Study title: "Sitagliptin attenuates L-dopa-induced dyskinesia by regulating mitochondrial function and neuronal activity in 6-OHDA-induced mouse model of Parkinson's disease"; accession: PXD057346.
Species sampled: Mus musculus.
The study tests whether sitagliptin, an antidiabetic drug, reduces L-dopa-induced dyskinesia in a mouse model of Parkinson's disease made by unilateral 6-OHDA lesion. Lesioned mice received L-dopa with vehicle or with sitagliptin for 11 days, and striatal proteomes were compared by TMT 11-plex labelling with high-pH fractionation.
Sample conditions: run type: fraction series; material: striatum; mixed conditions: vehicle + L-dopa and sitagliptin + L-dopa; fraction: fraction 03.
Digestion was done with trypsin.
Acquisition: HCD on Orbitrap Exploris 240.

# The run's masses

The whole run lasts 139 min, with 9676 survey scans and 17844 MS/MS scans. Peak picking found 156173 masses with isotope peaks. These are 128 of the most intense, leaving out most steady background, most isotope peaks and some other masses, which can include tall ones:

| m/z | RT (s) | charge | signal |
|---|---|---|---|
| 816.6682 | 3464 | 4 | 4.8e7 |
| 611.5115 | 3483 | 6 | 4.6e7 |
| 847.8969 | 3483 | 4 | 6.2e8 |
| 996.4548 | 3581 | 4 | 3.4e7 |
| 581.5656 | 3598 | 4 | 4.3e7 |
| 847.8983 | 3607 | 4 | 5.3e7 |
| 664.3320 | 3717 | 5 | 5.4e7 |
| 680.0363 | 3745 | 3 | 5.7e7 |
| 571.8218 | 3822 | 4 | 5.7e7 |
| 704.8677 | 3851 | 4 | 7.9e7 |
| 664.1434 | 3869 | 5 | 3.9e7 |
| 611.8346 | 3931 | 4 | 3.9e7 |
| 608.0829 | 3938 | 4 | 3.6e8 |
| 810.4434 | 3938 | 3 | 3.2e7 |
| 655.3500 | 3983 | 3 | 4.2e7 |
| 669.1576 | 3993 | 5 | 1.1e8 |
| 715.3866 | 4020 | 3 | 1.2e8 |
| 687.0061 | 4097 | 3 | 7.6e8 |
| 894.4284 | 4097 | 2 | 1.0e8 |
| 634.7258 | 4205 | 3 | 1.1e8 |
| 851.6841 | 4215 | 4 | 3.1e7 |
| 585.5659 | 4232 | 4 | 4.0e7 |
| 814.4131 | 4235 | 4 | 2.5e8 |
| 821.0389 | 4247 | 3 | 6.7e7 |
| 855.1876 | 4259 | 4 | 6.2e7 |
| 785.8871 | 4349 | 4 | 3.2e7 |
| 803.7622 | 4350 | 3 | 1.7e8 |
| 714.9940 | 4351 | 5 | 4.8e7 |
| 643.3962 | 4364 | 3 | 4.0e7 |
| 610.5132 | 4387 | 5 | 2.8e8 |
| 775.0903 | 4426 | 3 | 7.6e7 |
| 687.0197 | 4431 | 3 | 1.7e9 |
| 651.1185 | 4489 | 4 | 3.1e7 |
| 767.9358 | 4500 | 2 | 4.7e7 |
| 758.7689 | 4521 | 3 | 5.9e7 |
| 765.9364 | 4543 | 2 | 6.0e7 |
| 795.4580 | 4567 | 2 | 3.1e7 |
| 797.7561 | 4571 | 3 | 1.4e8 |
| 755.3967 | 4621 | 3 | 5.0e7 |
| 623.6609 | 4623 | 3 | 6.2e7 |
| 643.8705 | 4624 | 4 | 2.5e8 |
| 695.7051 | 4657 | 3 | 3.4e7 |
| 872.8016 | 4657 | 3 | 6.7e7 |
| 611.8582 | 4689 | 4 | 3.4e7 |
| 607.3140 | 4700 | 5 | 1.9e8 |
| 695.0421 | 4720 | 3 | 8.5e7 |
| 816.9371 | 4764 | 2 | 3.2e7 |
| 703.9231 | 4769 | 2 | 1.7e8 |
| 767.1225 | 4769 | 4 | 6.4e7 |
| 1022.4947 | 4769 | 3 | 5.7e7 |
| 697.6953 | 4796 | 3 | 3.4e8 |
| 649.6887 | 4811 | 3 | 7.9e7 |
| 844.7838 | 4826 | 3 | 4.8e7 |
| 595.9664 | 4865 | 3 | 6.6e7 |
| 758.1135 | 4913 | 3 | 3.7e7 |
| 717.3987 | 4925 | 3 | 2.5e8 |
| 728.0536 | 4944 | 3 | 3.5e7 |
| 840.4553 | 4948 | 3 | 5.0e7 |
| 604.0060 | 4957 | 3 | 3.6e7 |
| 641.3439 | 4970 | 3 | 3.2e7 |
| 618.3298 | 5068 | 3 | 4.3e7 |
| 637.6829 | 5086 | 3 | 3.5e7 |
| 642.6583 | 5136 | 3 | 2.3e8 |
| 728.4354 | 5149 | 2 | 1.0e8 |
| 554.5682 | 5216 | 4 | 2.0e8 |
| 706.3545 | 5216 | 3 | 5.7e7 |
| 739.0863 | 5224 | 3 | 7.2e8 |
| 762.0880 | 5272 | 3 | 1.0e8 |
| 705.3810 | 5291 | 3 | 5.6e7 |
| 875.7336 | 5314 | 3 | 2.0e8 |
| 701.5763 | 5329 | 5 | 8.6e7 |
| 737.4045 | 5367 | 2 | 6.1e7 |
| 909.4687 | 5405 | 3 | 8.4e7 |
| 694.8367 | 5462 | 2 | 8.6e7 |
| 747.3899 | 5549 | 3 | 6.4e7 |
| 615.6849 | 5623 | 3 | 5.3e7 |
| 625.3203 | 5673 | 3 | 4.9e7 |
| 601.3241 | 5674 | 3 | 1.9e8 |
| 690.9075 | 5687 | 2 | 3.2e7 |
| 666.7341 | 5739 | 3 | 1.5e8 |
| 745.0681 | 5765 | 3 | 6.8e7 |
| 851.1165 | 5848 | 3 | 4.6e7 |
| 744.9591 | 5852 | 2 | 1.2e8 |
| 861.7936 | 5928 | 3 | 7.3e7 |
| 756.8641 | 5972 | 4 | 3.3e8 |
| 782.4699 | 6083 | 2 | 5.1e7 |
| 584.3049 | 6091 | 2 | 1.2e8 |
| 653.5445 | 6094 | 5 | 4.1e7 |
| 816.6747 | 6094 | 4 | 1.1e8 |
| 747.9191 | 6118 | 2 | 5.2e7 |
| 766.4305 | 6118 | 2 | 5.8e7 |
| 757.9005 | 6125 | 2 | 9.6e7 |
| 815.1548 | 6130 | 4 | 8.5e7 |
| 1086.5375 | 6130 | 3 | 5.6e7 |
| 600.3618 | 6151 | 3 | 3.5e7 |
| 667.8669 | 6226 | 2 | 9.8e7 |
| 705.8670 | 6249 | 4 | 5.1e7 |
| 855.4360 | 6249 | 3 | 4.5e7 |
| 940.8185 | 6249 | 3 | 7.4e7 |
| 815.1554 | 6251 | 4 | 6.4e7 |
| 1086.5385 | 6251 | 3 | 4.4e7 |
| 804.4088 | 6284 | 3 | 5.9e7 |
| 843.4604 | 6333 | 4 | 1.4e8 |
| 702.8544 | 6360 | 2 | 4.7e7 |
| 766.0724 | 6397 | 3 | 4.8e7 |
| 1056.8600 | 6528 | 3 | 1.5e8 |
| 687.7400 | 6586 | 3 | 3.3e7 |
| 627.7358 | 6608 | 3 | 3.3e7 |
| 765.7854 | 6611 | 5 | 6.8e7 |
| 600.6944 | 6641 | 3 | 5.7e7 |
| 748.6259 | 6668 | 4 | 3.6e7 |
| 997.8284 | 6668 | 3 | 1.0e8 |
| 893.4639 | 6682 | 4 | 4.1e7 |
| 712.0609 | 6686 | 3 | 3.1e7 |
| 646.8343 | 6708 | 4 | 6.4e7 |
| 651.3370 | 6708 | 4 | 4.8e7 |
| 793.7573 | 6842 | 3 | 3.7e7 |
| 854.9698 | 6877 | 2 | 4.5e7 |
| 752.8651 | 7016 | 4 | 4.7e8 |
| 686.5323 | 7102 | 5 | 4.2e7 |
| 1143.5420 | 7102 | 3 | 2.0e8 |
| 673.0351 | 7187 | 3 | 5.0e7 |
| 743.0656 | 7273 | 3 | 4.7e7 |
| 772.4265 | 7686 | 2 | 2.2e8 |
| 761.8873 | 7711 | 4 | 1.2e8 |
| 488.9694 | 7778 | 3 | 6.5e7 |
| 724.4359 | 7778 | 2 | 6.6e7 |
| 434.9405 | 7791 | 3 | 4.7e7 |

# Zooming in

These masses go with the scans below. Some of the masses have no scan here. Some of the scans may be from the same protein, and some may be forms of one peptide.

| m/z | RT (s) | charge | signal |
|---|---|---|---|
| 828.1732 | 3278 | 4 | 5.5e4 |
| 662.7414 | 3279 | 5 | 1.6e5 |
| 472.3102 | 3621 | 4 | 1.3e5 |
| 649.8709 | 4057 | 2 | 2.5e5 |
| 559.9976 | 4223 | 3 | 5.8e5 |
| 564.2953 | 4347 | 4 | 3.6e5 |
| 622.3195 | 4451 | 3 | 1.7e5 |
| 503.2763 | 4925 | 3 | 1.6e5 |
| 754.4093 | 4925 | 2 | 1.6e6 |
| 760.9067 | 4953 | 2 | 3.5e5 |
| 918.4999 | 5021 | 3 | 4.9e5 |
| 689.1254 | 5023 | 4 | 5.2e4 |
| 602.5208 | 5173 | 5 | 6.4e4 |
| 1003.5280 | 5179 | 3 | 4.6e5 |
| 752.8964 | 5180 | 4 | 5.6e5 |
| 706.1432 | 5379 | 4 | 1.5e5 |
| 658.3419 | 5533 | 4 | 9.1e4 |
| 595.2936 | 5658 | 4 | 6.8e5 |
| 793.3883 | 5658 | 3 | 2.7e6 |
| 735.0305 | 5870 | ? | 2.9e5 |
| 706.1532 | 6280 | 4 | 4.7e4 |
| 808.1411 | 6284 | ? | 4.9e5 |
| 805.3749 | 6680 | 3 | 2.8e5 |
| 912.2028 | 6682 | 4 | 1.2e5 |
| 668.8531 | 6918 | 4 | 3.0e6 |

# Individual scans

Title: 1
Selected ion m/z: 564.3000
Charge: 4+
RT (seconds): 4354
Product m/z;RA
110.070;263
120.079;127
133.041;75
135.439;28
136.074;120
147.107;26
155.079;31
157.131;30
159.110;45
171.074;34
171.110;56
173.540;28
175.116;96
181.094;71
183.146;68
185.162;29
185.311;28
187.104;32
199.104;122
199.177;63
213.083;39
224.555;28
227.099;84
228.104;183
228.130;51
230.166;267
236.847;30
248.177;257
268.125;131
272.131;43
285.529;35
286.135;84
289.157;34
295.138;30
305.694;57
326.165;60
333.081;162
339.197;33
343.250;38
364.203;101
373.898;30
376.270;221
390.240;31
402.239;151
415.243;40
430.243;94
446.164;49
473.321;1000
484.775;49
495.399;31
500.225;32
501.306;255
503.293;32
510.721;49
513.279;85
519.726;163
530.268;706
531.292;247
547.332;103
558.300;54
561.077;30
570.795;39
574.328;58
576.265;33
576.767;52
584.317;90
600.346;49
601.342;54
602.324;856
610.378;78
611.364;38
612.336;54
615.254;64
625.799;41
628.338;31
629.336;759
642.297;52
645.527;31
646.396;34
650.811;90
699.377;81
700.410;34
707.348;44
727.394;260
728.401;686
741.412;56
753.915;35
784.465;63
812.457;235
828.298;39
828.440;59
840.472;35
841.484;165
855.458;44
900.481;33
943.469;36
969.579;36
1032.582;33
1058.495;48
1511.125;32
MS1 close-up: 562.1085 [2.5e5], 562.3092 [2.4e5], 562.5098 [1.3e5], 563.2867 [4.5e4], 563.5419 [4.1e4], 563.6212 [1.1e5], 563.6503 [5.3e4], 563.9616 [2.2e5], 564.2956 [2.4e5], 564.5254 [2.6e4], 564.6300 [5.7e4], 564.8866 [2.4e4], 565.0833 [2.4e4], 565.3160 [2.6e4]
Fragment matches:
imm H	110.07
imm C(cam)	133.04
tag ion	230.17
int ADV	286.14
y3^2	305.69
int C(+57.02)GD	333.08
y1	376.27
b2	415.24
int LC(+57.02)GD	446.16
y2	473.32
y6^2	484.78
b3	530.27
y8^2	570.80
a4	601.34
y3	610.38
b4	629.34
y9-NH3^2	642.30
y9^2	650.81
a5	700.41
y10^2	707.35
b5	728.40
y4	741.41
b6	841.48
y5	855.46
First choice: (+229.16)-NADVVLLC(+57.02)GDLNMHPK(+229.16) (prob. 99%)
Protein: Sphingomyelin phosphodiesterase 2 (Smpd2, O70572)

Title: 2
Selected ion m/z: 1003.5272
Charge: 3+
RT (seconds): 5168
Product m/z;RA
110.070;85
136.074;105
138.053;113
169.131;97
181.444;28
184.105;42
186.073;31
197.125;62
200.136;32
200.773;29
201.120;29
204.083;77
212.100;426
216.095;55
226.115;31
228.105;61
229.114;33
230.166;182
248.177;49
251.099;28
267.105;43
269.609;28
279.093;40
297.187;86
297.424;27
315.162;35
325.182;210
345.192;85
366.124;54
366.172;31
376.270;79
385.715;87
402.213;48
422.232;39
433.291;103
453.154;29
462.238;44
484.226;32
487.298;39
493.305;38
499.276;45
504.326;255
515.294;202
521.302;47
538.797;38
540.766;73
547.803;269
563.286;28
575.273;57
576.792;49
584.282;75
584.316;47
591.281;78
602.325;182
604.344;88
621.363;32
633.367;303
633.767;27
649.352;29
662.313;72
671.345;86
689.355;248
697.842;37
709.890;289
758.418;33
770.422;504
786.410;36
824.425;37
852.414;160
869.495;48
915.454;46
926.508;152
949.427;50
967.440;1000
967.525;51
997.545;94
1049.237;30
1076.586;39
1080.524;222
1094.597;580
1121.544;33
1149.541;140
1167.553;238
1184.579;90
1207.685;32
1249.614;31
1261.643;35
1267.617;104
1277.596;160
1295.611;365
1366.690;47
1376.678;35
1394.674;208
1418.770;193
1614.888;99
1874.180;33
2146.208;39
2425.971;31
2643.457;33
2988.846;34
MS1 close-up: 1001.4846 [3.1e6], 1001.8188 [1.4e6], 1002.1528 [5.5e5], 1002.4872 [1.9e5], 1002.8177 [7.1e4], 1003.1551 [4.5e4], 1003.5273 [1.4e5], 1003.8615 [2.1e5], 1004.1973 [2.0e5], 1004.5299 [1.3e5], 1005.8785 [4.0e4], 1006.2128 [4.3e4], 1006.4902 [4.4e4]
Fragment matches:
imm H	110.07
imm Y	136.07
int VP-CO	169.13
int PN-CO	184.11
int VP	197.13
int LS	201.12
int PN	212.10
int SQ	216.10
int PAG	226.12
int DL	229.11
tag ion	230.17
int SY	251.10
int HE	267.11
int YD	279.09
int SQV	315.16
int QVP	325.18
b1	345.19
int SYD	366.12
int VHE	366.17
y1	376.27
y5^2	385.72
b2	402.21
int PNLP	422.23
y2	433.29
int SSYD	453.15
int PAGVH	462.24
a3	487.30
y8^2	499.28
y3	504.33
b3	515.29
int PVPNL	521.30
y9-H2O^2	538.80
y9^2	547.80
b4-H2O	584.32
int PAGVHE	591.28
b4	602.33
y10^2	604.34
y4	633.37
b5-H2O	671.35
b5	689.36
y12^2	709.89
y5	770.42
a6	824.43
b6	852.41
y6	869.50
y7	926.51
b7-H2O	949.43
b7	967.44
y8	997.55
y9-H2O	1076.59
b8	1080.52
y9	1094.60
b9-H2O	1149.54
b9	1167.55
y10	1207.69
a10	1267.62
b10-H2O	1277.60
b10	1295.61
a11	1366.69
b11-H2O	1376.68
b11	1394.67
y12	1418.77
y14	1614.89
First choice: (+229.16)-DGLSSYDLSQVPVPNLPAGVHEAGK(+229.16) (prob. 99%)
Protein: Aryl hydrocarbon receptor nuclear translocator 2 (Arnt2, Q61324)

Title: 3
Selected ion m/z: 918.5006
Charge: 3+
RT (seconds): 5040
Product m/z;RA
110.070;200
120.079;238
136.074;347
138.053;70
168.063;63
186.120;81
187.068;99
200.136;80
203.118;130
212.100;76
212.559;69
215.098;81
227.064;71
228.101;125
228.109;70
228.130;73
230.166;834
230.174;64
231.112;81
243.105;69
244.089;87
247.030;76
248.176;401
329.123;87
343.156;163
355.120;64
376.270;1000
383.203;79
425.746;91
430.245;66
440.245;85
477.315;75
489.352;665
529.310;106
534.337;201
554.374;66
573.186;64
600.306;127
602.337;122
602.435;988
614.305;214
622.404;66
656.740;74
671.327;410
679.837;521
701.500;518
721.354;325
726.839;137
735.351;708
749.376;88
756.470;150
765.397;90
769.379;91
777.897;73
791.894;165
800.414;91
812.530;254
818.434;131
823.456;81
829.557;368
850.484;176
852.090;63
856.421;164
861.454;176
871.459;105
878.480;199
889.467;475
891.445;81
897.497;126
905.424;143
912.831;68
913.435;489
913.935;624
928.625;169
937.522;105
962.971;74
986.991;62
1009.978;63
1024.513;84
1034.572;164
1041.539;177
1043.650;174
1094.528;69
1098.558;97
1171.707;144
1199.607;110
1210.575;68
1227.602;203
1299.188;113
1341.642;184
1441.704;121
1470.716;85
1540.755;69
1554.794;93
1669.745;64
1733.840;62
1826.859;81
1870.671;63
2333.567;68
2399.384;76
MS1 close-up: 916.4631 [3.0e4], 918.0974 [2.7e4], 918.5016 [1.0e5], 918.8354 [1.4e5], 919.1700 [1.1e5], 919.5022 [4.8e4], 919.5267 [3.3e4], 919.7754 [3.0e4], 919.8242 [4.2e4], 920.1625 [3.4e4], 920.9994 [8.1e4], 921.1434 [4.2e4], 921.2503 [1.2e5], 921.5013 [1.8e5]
Fragment matches:
imm Y	136.07
int GE	187.07
int VQ-CO	200.14
int DV	215.10
int VQ	228.13
tag ion	230.17
int NQ	243.11
int EN	244.09
int QDV	343.16
y1	376.27
b4^2	383.20
y2	489.35
b3	602.34
y3	602.44
b8^2	614.31
b9^2	671.33
y4	701.50
b10-NH3^2	726.84
b10^2	735.35
b4	765.40
b11^2	791.89
y5-NH3	812.53
y5	829.56
a5	850.48
b5-NH3	861.45
b5	878.48
precursor-NH3^3	912.83
b13^2	913.44
b13^2 iso1	913.94
y6	928.63
b14^2	962.97
b6-NH3	1024.51
b6	1041.54
y7	1043.65
b7	1098.56
y8	1171.71
a8	1199.61
b8-NH3	1210.58
b8	1227.60
b9	1341.64
First choice: (+229.16)-RSEYIYGENQLQDVQVLLK(+229.16) (prob. 99%)
Protein: UBX domain-containing protein 2B (Ubxn2b, Q0KL01)

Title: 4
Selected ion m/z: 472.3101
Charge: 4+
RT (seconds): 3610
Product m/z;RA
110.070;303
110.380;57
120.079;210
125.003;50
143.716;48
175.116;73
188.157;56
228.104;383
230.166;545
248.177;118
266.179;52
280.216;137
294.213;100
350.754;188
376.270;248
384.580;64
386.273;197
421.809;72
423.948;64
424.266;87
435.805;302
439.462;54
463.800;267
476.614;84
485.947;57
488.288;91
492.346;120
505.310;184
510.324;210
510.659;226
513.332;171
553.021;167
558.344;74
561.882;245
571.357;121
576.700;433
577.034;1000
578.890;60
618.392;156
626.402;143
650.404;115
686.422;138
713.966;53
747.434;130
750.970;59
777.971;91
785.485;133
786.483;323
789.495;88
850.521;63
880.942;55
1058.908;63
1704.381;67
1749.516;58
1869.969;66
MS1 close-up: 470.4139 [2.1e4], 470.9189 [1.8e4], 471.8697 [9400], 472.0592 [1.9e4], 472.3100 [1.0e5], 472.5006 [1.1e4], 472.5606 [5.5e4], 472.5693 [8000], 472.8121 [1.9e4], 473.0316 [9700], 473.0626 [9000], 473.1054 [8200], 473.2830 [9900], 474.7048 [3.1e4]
Fragment matches:
tag ion	230.17
b1^2	294.21
b2^2	350.75
y1	376.27
b3^2	386.27
b4^2	435.81
y2-NH3	488.29
b5^2	492.35
y2	505.31
y7^2	558.34
b6-NH3^2	561.88
y3	618.39
b7-NH3^2	626.40
y9^2	650.40
y4	747.43
First choice: (+229.16)-K(+229.16)LAVLRELEK(+229.16) (prob. 99%)
Protein: Phosphofurin acidic cluster sorting protein 2 (Pacs2, Q3V3Q7)

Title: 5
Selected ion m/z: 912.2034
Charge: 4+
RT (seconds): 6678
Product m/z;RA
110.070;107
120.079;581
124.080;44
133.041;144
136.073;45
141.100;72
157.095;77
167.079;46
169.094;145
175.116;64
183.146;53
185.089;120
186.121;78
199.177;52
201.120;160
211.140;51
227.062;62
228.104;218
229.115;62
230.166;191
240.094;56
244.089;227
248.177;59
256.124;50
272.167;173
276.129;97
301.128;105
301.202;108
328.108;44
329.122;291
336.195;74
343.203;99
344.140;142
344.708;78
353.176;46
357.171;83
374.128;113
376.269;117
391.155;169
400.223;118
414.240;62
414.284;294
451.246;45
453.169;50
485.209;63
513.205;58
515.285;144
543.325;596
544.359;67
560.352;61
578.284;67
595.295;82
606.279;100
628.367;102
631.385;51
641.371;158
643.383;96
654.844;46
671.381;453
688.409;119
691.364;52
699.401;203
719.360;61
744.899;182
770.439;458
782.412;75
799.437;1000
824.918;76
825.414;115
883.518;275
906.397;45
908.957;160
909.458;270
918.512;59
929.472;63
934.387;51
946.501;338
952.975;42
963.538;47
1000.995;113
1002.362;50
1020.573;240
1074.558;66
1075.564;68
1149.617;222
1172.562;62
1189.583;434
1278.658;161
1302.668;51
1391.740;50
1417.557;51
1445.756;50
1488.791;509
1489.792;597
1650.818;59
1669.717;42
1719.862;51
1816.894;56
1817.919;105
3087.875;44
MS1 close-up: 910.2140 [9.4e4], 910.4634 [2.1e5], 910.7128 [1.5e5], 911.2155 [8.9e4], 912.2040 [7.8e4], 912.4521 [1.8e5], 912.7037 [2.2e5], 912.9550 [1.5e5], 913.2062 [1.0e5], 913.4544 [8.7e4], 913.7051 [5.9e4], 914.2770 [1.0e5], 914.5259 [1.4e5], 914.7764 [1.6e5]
Fragment matches:
imm H	110.07
imm F	120.08
imm C(cam)	133.04
int PA-CO	141.10
int PS-CO	157.10
int PS-H2O	167.08
int PA	169.09
y1	175.12
int PL-CO	183.15
int PS	185.09
int DI-CO	201.12
int PL	211.14
int DI	229.12
tag ion	230.17
int QD	244.09
int SPA	256.12
y2	272.17
int QF	276.13
b1	301.20
int DDP	328.11
int PAC(+57.02)	329.12
y3	343.20
int LDD	344.14
int PSPA	353.18
int QDI	357.17
int FQD	391.16
y4	414.24
b2	414.28
int PSPAC(+57.02)	513.21
y5	515.29
b3	543.33
int PLEEH	606.28
y6	628.37
a4	643.38
b4	671.38
y7	699.40
int PLEEHL	719.36
y14^2	744.90
y8	770.44
b5-NH3	782.41
b5	799.44
y15^2	824.92
y15^2 iso1	825.41
y9	883.52
y17^2	908.96
y17^2 iso1	909.46
a6	918.51
b6-NH3	929.47
b6	946.50
y19^2	1001.00
y10	1020.57
b7	1074.56
b7 iso1	1075.56
y11	1149.62
y22^2	1172.56
b8	1189.58
y12	1278.66
b9	1302.67
y13	1391.74
y14	1488.79
y14 iso1	1489.79
y16	1719.86
y17	1816.89
First choice: (+229.16)-ALEQQFQDILDDPSPAC(+57.02)PLEEHLAALTAAPR (prob. 99%)
Protein: Palmitoyl thioesterase CPT1C (Cpt1c, Q8BGD5)

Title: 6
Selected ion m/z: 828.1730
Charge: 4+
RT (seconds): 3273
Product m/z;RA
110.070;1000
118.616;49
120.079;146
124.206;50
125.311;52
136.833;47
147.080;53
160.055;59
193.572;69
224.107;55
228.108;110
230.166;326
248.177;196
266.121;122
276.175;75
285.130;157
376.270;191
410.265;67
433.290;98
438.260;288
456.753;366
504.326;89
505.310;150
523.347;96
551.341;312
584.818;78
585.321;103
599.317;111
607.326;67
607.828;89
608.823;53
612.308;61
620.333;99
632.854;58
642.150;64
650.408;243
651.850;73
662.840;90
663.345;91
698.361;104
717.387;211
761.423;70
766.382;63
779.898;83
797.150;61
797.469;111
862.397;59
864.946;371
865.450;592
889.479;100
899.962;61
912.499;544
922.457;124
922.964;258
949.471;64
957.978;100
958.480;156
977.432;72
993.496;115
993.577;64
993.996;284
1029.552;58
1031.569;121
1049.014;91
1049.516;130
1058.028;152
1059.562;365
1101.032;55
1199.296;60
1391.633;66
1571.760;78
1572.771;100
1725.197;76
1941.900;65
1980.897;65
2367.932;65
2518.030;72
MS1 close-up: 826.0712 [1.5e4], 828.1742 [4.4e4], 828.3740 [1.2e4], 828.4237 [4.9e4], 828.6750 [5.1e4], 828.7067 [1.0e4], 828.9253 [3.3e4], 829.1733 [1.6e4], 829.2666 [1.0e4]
Fragment matches:
imm H	110.07
imm F	120.08
tag ion	230.17
int HQ	266.12
b3^2	276.18
int FH	285.13
y1	376.27
a2	410.27
y2	433.29
b2	438.26
b6^2	456.75
y3	504.33
a3	523.35
b3	551.34
b4	650.41
b9^2	662.84
b9^2 iso1	663.35
b10^2	698.36
y5	761.42
y11^2	779.90
b5	797.47
y13^2	864.95
y13^2 iso1	865.45
y6	889.48
b6	912.50
y14^2	922.46
y14^2 iso1	922.96
y15-NH3^2	949.47
y15^2	957.98
y15^2 iso1	958.48
y16^2	993.50
a7	1031.57
y17-NH3^2	1049.01
y17-NH3^2 iso1	1049.52
b7	1059.56
First choice: (+229.16)-AHIVFDFHQAADGIQEQQRQEQAGK(+229.16) (prob. 99%)
Protein: Adenylosuccinate synthetase isozyme 2 (Adss2, P46664)

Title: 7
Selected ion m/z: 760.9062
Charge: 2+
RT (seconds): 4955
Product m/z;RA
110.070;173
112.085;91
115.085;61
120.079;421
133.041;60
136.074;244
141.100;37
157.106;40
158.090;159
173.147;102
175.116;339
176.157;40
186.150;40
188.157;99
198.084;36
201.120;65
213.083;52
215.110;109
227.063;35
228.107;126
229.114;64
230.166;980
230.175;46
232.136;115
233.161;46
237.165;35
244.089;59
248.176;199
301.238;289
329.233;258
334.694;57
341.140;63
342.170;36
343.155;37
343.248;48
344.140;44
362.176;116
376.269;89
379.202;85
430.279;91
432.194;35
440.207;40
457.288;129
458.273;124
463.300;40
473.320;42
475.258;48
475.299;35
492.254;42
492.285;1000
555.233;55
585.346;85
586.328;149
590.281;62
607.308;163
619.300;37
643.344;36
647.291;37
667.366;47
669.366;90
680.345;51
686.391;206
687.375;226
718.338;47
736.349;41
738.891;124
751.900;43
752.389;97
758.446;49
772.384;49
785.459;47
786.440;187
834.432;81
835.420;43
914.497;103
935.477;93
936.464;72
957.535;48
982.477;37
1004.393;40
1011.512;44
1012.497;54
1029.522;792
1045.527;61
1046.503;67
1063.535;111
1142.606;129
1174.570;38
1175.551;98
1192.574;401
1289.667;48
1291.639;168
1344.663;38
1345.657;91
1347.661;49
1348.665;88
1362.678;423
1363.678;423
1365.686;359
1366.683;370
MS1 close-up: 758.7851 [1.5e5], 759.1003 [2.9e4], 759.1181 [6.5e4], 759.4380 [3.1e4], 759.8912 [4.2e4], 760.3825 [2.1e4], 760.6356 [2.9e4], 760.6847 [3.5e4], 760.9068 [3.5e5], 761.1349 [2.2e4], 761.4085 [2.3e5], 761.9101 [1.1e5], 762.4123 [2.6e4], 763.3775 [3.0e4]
Fragment matches:
imm R-NH3	112.09
imm F	120.08
y1-H2O	157.11
y1-NH3	158.09
y1	175.12
int TV	201.12
y2-NH3	215.11
int DL	229.11
tag ion	230.17
y2	232.14
int QD	244.09
a1	301.24
b1	329.23
int VQD	343.16
y3-NH3	362.18
y3	379.20
a2	430.28
b2	458.27
y4-NH3	475.26
y4	492.29
b3	586.33
y5-NH3	590.28
y5	607.31
b4-H2O	669.37
b4	687.38
y6-NH3	718.34
precursor-H2O^2	751.90
precursor-NH3^2	752.39
a5	758.45
b5	786.44
y7	834.43
b6	914.50
y8	935.48
b7-H2O	1011.51
b7-NH3	1012.50
b7	1029.52
y9-H2O	1045.53
y9-NH3	1046.50
y9	1063.54
b8	1142.61
y10-H2O	1174.57
y10-NH3	1175.55
y10	1192.57
b9	1289.67
First choice: (+229.16)-VQ(+0.98)QTVQDLFGR (prob. 98%)
Protein: Stress-70 protein, mitochondrial (Hspa9, P38647)

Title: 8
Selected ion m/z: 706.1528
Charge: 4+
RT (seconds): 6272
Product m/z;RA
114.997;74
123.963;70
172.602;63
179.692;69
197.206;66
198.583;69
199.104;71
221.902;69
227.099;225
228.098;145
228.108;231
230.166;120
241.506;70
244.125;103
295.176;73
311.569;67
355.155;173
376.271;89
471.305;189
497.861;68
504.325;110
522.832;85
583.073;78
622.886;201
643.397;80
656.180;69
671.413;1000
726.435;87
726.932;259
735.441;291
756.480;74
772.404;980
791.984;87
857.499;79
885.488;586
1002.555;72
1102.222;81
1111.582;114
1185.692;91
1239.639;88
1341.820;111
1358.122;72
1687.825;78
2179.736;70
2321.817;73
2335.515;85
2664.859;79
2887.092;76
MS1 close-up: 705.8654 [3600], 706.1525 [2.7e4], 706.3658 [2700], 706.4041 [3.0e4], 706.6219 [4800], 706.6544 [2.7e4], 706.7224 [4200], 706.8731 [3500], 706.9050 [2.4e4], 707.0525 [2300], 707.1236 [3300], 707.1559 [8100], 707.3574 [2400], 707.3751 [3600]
Fragment matches:
int PE-CO	199.10
int PE	227.10
tag ion	230.17
int PEQ	355.16
y1	376.27
b2	471.31
y3	504.33
y8^2	522.83
y10^2	622.89
y4-NH3	643.40
y11^2	671.41
y12-H2O^2	726.44
y12-NH3^2	726.93
y12^2	735.44
y5-NH3	756.48
b4	772.40
y13^2	791.98
a5	857.50
b5	885.49
b7	1111.58
b8	1239.64
y11	1341.82
First choice: (+229.16)-LQWDLPEQIQPSISLALRGAK(+229.16) (prob. 99%)
Protein: Palmitoyl thioesterase CPT1C (Cpt1c, Q8BGD5)

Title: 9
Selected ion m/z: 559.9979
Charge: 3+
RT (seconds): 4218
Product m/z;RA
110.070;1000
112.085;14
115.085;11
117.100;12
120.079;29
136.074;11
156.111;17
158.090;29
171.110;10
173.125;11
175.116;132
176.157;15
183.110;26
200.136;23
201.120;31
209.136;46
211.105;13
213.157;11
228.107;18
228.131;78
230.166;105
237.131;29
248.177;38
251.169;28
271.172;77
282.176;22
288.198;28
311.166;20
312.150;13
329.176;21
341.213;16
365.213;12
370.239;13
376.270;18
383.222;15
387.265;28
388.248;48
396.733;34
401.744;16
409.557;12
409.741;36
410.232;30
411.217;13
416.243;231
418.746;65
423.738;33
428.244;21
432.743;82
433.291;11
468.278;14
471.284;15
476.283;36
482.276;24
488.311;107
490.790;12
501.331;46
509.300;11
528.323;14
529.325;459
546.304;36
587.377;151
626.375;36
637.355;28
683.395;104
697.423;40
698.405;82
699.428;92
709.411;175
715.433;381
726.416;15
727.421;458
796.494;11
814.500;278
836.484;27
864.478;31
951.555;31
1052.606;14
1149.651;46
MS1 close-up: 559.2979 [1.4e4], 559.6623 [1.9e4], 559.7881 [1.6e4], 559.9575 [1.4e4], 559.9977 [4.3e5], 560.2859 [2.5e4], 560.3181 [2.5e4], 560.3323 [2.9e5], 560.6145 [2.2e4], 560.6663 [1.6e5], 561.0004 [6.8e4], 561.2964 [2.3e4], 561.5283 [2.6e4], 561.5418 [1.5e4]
Fragment matches:
imm H	110.07
imm R-NH3	112.09
y1-NH3	158.09
int VT-CO	173.13
y1	175.12
int VT-H2O	183.11
int VQ-CO	200.14
int VT	201.12
int HV-CO	209.14
int VL	213.16
int VQ	228.13
tag ion	230.17
int HV	237.13
y2-NH3	271.17
y2	288.20
int QVT-H2O	311.17
int QVT	329.18
y3-NH3	370.24
y3	387.27
a1	388.25
b1	416.24
b5-H2O^2	423.74
int VQVT	428.24
b5^2	432.74
y4-NH3	471.28
y8^2	476.28
b6^2	482.28
y4	488.31
a2	501.33
b2	529.33
b7^2	546.30
y5	587.38
b3	626.38
b9-H2O^2	637.36
y6-H2O	697.42
y6-NH3	698.41
a4	699.43
b4-H2O	709.41
y6	715.43
b4	727.42
y7-H2O	796.49
y7	814.50
a5	836.48
b5	864.48
y8	951.56
y9	1052.61
y10	1149.65
First choice: (+229.16)-WLPTHVQVTVLR (prob. 99%)
Protein: Rab11 family-interacting protein 5 (Rab11fip5, Q8R361)

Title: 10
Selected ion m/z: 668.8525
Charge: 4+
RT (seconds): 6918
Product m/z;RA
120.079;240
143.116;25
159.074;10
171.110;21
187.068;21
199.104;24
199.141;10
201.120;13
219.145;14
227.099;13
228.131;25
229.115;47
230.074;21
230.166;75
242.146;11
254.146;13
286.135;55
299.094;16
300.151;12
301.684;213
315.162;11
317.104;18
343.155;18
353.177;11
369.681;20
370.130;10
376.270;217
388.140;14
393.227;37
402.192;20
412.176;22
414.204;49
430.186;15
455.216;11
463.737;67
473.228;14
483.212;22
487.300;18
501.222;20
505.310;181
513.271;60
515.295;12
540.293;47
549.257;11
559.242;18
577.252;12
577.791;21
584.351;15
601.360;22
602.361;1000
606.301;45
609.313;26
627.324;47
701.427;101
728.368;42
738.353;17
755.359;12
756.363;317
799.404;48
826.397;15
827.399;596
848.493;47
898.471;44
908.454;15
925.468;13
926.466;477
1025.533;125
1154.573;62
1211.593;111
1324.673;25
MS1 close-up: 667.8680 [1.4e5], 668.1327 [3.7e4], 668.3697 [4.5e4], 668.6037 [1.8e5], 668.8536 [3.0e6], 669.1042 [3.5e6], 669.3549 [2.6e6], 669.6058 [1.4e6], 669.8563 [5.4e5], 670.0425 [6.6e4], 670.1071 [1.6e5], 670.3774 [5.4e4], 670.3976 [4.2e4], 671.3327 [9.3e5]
Fragment matches:
imm F	120.08
int AV-CO	143.12
int AS	159.07
int AV	171.11
int EG	187.07
int PE-CO	199.10
int VV	199.14
int VE-CO	201.12
int PE	227.10
int GGL	228.13
int VE	229.12
int DGG	230.07
tag ion	230.17
int GLA	242.15
int VEG	286.14
int EAV	300.15
y3^2	301.68
int SDGG	317.10
int DGGL	343.16
y1	376.27
b1	393.23
int FVPE	473.23
y2-H2O	487.30
y2	505.31
b2	540.29
y3-H2O	584.35
y3	602.36
b3-H2O	609.31
b3	627.32
y4	701.43
a4	728.37
b4-H2O	738.35
b4	756.36
a5	799.40
b5	827.40
y5	848.49
a6	898.47
b6-H2O	908.45
b6	926.47
b7	1025.53
b8	1154.57
b9	1211.59
b10	1324.67
First choice: (+229.16)-YFSEAVVEGLASDGGLFVPEK(+229.16) (prob. 99%)
Protein: Threonine synthase-like 1 (Thnsl1, Q8BH55)

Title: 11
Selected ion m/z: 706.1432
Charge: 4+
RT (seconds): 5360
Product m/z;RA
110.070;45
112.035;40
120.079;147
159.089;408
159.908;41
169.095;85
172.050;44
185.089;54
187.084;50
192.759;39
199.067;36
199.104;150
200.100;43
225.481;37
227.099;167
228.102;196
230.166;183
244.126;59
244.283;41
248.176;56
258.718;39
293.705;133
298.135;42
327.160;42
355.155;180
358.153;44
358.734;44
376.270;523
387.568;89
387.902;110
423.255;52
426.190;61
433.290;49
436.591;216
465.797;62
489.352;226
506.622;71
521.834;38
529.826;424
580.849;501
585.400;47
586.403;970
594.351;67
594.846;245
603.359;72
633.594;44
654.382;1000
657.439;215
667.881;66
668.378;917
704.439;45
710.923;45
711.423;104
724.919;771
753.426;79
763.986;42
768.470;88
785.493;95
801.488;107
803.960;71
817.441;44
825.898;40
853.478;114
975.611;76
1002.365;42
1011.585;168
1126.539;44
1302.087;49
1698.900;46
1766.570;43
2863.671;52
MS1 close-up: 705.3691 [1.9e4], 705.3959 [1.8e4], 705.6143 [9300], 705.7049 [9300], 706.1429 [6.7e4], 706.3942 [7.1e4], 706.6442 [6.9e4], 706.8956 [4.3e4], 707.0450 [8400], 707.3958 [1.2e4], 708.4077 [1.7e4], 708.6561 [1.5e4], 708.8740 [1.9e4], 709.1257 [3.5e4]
Fragment matches: no ion series assigned
First choice: no peptide assigned

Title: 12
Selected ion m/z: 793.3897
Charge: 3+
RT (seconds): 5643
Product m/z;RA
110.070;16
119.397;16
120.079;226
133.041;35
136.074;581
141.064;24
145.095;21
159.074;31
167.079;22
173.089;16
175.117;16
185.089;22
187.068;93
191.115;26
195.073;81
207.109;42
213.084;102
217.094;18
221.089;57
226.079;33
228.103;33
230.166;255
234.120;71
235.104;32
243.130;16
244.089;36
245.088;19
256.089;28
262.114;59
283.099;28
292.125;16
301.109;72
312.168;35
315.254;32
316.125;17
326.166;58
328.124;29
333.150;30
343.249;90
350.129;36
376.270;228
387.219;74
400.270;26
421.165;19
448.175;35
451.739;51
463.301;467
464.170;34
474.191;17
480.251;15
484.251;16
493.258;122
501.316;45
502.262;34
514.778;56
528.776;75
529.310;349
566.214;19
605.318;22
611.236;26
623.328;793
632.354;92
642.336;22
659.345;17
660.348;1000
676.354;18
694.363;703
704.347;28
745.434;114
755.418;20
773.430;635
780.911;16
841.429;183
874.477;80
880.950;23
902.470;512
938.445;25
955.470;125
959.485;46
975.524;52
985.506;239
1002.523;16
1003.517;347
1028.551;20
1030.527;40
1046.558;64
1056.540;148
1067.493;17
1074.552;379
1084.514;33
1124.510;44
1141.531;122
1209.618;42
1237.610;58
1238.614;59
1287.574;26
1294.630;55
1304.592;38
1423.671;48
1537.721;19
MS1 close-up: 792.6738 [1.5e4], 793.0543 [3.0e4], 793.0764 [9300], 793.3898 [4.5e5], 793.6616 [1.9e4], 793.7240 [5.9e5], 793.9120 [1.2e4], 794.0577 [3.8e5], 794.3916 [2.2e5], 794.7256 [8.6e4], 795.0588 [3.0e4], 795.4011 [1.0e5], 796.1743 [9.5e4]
Fragment matches:
imm F	120.08
imm C(cam)	133.04
imm Y	136.07
int TA-CO	145.10
int GE-CO	159.07
int TA	173.09
int GE	187.07
int AY-CO	207.11
int YG	221.09
int EN-H2O	226.08
tag ion	230.17
int NF-CO	234.12
int AY	235.10
int IE	243.13
int EN	244.09
int NF	262.11
int GEN-H2O	283.10
int AYG	292.13
int GEN	301.11
y3^2	312.17
a1	315.25
int NFA	333.15
b1	343.25
int YGE	350.13
y1	376.27
b2	400.27
int AYGE	421.17
int GENF	448.18
y2	463.30
int YGEN	464.17
a3	501.32
b3	529.31
y3-H2O	605.32
y3	623.33
a4	632.35
b4-H2O	642.34
b4	660.35
y4-H2O	676.35
y4	694.36
a5	745.43
b5-H2O	755.42
b5	773.43
y5	841.43
a6	874.48
b6	902.47
y6-NH3	938.45
y6	955.47
a7	975.52
b7-H2O	985.51
b7	1003.52
a8	1046.56
b8-H2O	1056.54
y7-NH3	1067.49
b8	1074.55
y7	1084.51
y8-NH3	1124.51
y8	1141.53
a9	1209.62
b9	1237.61
b9 iso1	1238.61
y9-NH3	1287.57
b10	1294.63
y9	1304.59
b11	1423.67
b12	1537.72
First choice: (+229.16)-LGEMIETAYGENFAC(+57.02)SK(+229.16) (prob. 99%)
Protein: Threonine synthase-like 1 (Thnsl1, Q8BH55)

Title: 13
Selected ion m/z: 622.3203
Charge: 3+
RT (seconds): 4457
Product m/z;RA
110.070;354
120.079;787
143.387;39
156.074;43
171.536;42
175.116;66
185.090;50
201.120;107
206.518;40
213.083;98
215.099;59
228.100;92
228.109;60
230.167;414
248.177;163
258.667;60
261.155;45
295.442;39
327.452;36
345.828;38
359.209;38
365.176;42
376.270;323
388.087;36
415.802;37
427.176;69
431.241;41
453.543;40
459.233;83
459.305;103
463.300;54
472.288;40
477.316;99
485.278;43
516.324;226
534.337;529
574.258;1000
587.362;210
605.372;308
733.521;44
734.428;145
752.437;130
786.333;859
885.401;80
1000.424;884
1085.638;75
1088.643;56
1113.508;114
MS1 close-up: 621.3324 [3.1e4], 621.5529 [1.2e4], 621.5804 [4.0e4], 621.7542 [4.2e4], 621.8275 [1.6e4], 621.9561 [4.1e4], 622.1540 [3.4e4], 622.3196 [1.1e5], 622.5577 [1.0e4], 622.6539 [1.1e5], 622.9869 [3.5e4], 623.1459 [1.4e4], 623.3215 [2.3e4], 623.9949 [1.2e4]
Fragment matches:
imm F	120.08
int DP-CO	185.09
int DP	213.08
int DV	215.10
tag ion	230.17
y3-H2O^2	258.67
int LF	261.16
y1	376.27
int DPDV	427.18
a2	431.24
b2	459.23
y2-H2O	459.31
y2	477.32
y3-H2O	516.32
y3	534.34
b3	574.26
y4-H2O	587.36
y4	605.37
y5-H2O	734.43
y5	752.44
b5	786.33
b6	885.40
b7	1000.42
b8	1113.51
First choice: (+229.16)-DNDPDVDLFAGTK(+229.16) (prob. 99%)
Protein: WASH complex subunit 2 (Washc2, Q6PGL7)

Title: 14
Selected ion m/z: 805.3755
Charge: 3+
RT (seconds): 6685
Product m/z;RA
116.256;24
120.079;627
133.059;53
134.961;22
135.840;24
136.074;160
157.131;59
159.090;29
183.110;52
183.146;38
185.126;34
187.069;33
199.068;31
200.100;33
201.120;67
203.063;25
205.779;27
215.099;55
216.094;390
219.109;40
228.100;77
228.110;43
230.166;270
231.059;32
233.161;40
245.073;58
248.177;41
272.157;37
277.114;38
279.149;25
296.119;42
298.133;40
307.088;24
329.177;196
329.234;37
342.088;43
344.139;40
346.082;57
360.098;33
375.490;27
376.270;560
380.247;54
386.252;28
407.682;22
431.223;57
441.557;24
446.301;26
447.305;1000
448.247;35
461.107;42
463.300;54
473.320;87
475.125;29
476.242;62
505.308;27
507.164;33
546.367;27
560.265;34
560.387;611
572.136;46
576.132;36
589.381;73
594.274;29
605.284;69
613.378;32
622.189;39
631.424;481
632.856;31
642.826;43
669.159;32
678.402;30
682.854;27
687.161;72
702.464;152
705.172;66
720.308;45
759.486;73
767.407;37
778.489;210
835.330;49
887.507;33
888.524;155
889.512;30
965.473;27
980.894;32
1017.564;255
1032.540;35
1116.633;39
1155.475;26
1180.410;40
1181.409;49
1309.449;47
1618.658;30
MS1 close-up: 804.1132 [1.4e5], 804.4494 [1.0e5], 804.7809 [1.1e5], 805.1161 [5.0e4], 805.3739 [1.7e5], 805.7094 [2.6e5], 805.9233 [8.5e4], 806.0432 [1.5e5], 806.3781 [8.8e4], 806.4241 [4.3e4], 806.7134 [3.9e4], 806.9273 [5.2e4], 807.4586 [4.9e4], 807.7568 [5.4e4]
Fragment matches:
imm F	120.08
int AI-CO	157.13
int AI	185.13
b2-NH3	199.07
int DD-CO	203.06
int VD	215.10
b2	216.09
int FA	219.11
tag ion	230.17
int DD	231.06
int ED	245.07
int FE	277.11
b3	329.18
int EDD-H2O	342.09
int DEV	344.14
int DDD	346.08
int EDD	360.10
y1	376.27
y2	447.31
a4	448.25
int DDDD	461.11
int EDDD	475.13
b4	476.24
int FEDD	507.16
y3	560.39
b5	605.28
y4	631.42
b6	720.31
y5	778.49
b7	835.33
b10	1180.41
b10 iso1	1181.41
b11	1309.45
First choice: TNLFEDDDDDEVDLFAIAK(+229.16) (prob. 99%)
Protein: WASH complex subunit 2 (Washc2, Q6PGL7)

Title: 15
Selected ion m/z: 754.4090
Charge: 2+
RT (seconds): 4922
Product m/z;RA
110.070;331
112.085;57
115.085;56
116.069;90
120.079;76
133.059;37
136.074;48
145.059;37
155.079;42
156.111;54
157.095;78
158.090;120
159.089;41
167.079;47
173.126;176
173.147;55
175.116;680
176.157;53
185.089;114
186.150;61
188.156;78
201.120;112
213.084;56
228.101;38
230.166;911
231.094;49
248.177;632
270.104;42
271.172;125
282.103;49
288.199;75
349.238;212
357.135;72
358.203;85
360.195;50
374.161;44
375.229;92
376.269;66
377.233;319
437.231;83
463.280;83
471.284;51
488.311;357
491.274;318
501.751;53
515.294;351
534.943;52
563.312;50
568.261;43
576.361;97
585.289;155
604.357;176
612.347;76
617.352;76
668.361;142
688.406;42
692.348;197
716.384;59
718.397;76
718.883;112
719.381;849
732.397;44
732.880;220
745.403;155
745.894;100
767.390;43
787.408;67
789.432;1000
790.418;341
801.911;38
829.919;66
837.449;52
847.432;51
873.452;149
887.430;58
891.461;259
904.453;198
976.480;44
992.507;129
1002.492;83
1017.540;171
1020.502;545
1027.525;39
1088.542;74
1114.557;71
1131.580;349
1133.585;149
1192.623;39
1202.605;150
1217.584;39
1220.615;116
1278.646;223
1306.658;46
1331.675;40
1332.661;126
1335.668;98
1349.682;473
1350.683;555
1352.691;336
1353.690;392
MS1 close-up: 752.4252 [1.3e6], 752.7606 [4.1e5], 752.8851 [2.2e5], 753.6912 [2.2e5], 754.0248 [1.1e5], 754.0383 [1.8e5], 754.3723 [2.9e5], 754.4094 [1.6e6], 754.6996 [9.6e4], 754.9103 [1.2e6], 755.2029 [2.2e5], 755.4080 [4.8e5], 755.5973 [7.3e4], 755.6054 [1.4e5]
Fragment matches:
imm R-NH3	112.09
imm F	120.08
y1-NH3	158.09
int LS-CO	173.13
y1	175.12
int LS	201.12
int TE-H2O	213.08
tag ion	230.17
int TE	231.09
y2-NH3	271.17
y2	288.20
a1	349.24
y3-NH3	358.20
y3	375.23
b1	377.23
a2	463.28
y4-NH3	471.28
y4	488.31
b2	491.27
a3	576.36
b3	604.36
y5	617.35
y6	718.40
b4	719.38
precursor-H2O^2	745.40
precursor-NH3^2	745.89
y7	789.43
b5	790.42
b6-H2O	873.45
y8-NH3	887.43
b6	891.46
y8	904.45
a7	992.51
b7-H2O	1002.49
y9	1017.54
b7	1020.50
y10-NH3	1114.56
y10	1131.58
b8	1133.59
a9	1192.62
b9-H2O	1202.61
b9	1220.62
First choice: (+229.16)-FNLDATELSIR (prob. 99%)
Protein: Syntaxin-6 (Stx6, Q9JKK1)

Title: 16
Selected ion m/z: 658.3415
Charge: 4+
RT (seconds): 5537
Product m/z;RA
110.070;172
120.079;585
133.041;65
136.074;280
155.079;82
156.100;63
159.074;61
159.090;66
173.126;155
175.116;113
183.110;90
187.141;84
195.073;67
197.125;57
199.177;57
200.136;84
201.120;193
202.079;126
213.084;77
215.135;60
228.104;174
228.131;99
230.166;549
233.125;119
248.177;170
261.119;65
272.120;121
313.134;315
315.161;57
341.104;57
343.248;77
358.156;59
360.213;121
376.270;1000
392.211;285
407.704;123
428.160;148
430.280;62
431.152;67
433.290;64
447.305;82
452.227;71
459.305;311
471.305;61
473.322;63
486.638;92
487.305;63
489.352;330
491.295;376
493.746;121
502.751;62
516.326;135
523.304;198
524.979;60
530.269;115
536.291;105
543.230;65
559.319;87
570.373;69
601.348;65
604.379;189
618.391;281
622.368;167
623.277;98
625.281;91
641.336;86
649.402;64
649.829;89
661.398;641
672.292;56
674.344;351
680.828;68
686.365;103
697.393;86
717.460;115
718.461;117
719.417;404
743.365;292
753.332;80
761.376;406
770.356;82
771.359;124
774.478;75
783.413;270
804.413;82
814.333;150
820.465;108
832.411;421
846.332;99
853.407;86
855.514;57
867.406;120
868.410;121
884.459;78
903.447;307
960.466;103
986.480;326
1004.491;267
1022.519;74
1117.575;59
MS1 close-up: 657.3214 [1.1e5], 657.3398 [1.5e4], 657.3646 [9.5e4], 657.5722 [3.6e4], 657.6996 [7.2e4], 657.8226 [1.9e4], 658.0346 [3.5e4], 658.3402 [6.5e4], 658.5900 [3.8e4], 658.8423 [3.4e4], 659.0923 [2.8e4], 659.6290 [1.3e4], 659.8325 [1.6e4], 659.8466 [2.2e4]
Fragment matches:
imm Y	136.07
tag ion	230.17
int SIN	315.16
b1	343.25
y4-CH4SO^2	360.21
y1	376.27
y4^2	392.21
b2	430.28
y2-CH4SO	459.31
y2	523.30
b3	559.32
y3-CH4SO	622.37
b4	674.34
y3	686.37
y4-CH4SO	719.42
b5-H2O	743.37
b5	761.38
y4	783.41
a6	804.41
y5-CH4SO	820.47
b6	832.41
y5	884.46
b7	903.45
b8-H2O	986.48
b8	1004.49
y7-CH4SO	1022.52
b9	1117.58
First choice: (+229.16)-LSEDSAATLLSINSDTPYM(+15.99)K(+229.16) (prob. 90%)
Protein: GATOR2 complex protein MIOS (Mios, Q8VE19)

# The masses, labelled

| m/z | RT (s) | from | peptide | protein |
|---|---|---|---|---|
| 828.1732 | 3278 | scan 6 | (+229.16)-AHIVFDFHQAADGIQEQQRQEQAGK(+229.16) | Adss2 |
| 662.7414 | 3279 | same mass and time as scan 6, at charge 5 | (+229.16)-AHIVFDFHQAADGIQEQQRQEQAGK(+229.16) | Adss2 |
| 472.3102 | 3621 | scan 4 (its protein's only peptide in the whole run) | (+229.16)-K(+229.16)LAVLRELEK(+229.16) | Pacs2 (rests on one peptide) |
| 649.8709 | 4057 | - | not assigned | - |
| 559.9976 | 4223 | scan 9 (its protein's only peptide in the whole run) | (+229.16)-WLPTHVQVTVLR | Rab11fip5 (rests on one peptide) |
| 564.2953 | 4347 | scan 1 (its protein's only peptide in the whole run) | (+229.16)-NADVVLLC(+57.02)GDLNMHPK(+229.16) | Smpd2 (rests on one peptide) |
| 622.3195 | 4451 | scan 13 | (+229.16)-DNDPDVDLFAGTK(+229.16) | Washc2 |
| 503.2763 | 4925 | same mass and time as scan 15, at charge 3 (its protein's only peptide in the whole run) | (+229.16)-FNLDATELSIR | Stx6 (rests on one peptide) |
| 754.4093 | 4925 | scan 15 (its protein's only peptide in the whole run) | (+229.16)-FNLDATELSIR | Stx6 (rests on one peptide) |
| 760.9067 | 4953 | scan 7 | (+229.16)-VQ(+0.98)QTVQDLFGR | Hspa9 |
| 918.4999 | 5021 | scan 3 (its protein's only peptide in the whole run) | (+229.16)-RSEYIYGENQLQDVQVLLK(+229.16) | Ubxn2b (rests on one peptide) |
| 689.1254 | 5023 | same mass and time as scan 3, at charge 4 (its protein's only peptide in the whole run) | (+229.16)-RSEYIYGENQLQDVQVLLK(+229.16) | Ubxn2b (rests on one peptide) |
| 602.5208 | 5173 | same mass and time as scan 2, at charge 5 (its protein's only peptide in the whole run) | (+229.16)-DGLSSYDLSQVPVPNLPAGVHEAGK(+229.16) | Arnt2 (rests on one peptide) |
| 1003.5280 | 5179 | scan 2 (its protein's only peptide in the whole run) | (+229.16)-DGLSSYDLSQVPVPNLPAGVHEAGK(+229.16) | Arnt2 (rests on one peptide) |
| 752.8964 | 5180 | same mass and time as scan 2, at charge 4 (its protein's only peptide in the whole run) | (+229.16)-DGLSSYDLSQVPVPNLPAGVHEAGK(+229.16) | Arnt2 (rests on one peptide) |
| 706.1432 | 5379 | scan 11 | not assigned | - |
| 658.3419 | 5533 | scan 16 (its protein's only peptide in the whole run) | (+229.16)-LSEDSAATLLSINSDTPYM(+15.99)K(+229.16) | Mios (rests on one peptide) |
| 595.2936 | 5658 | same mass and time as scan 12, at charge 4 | (+229.16)-LGEMIETAYGENFAC(+57.02)SK(+229.16) | Thnsl1 |
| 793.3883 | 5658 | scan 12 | (+229.16)-LGEMIETAYGENFAC(+57.02)SK(+229.16) | Thnsl1 |
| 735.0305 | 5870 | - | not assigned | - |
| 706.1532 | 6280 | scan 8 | (+229.16)-LQWDLPEQIQPSISLALRGAK(+229.16) | Cpt1c |
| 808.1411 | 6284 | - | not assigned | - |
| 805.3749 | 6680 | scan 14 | TNLFEDDDDDEVDLFAIAK(+229.16) | Washc2 |
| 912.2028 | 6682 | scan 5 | (+229.16)-ALEQQFQDILDDPSPAC(+57.02)PLEEHLAALTAAPR | Cpt1c |
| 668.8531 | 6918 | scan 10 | (+229.16)-YFSEAVVEGLASDGGLFVPEK(+229.16) | Thnsl1 |

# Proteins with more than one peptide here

- Scans 5 and 8: 2 peptides of Palmitoyl thioesterase CPT1C (Cpt1c, Q8BGD5). These scans cover residues 356-386 and 514-534 of its 798 residues.
- Scans 10 and 12: 2 peptides of Threonine synthase-like 1 (Thnsl1, Q8BH55). These scans cover residues 250-270 and 310-326 of its 747 residues.
- Scans 13 and 14: 2 peptides of WASH complex subunit 2 (Washc2, Q6PGL7). These scans cover residues 656-674 and 850-862 of its 1334 residues.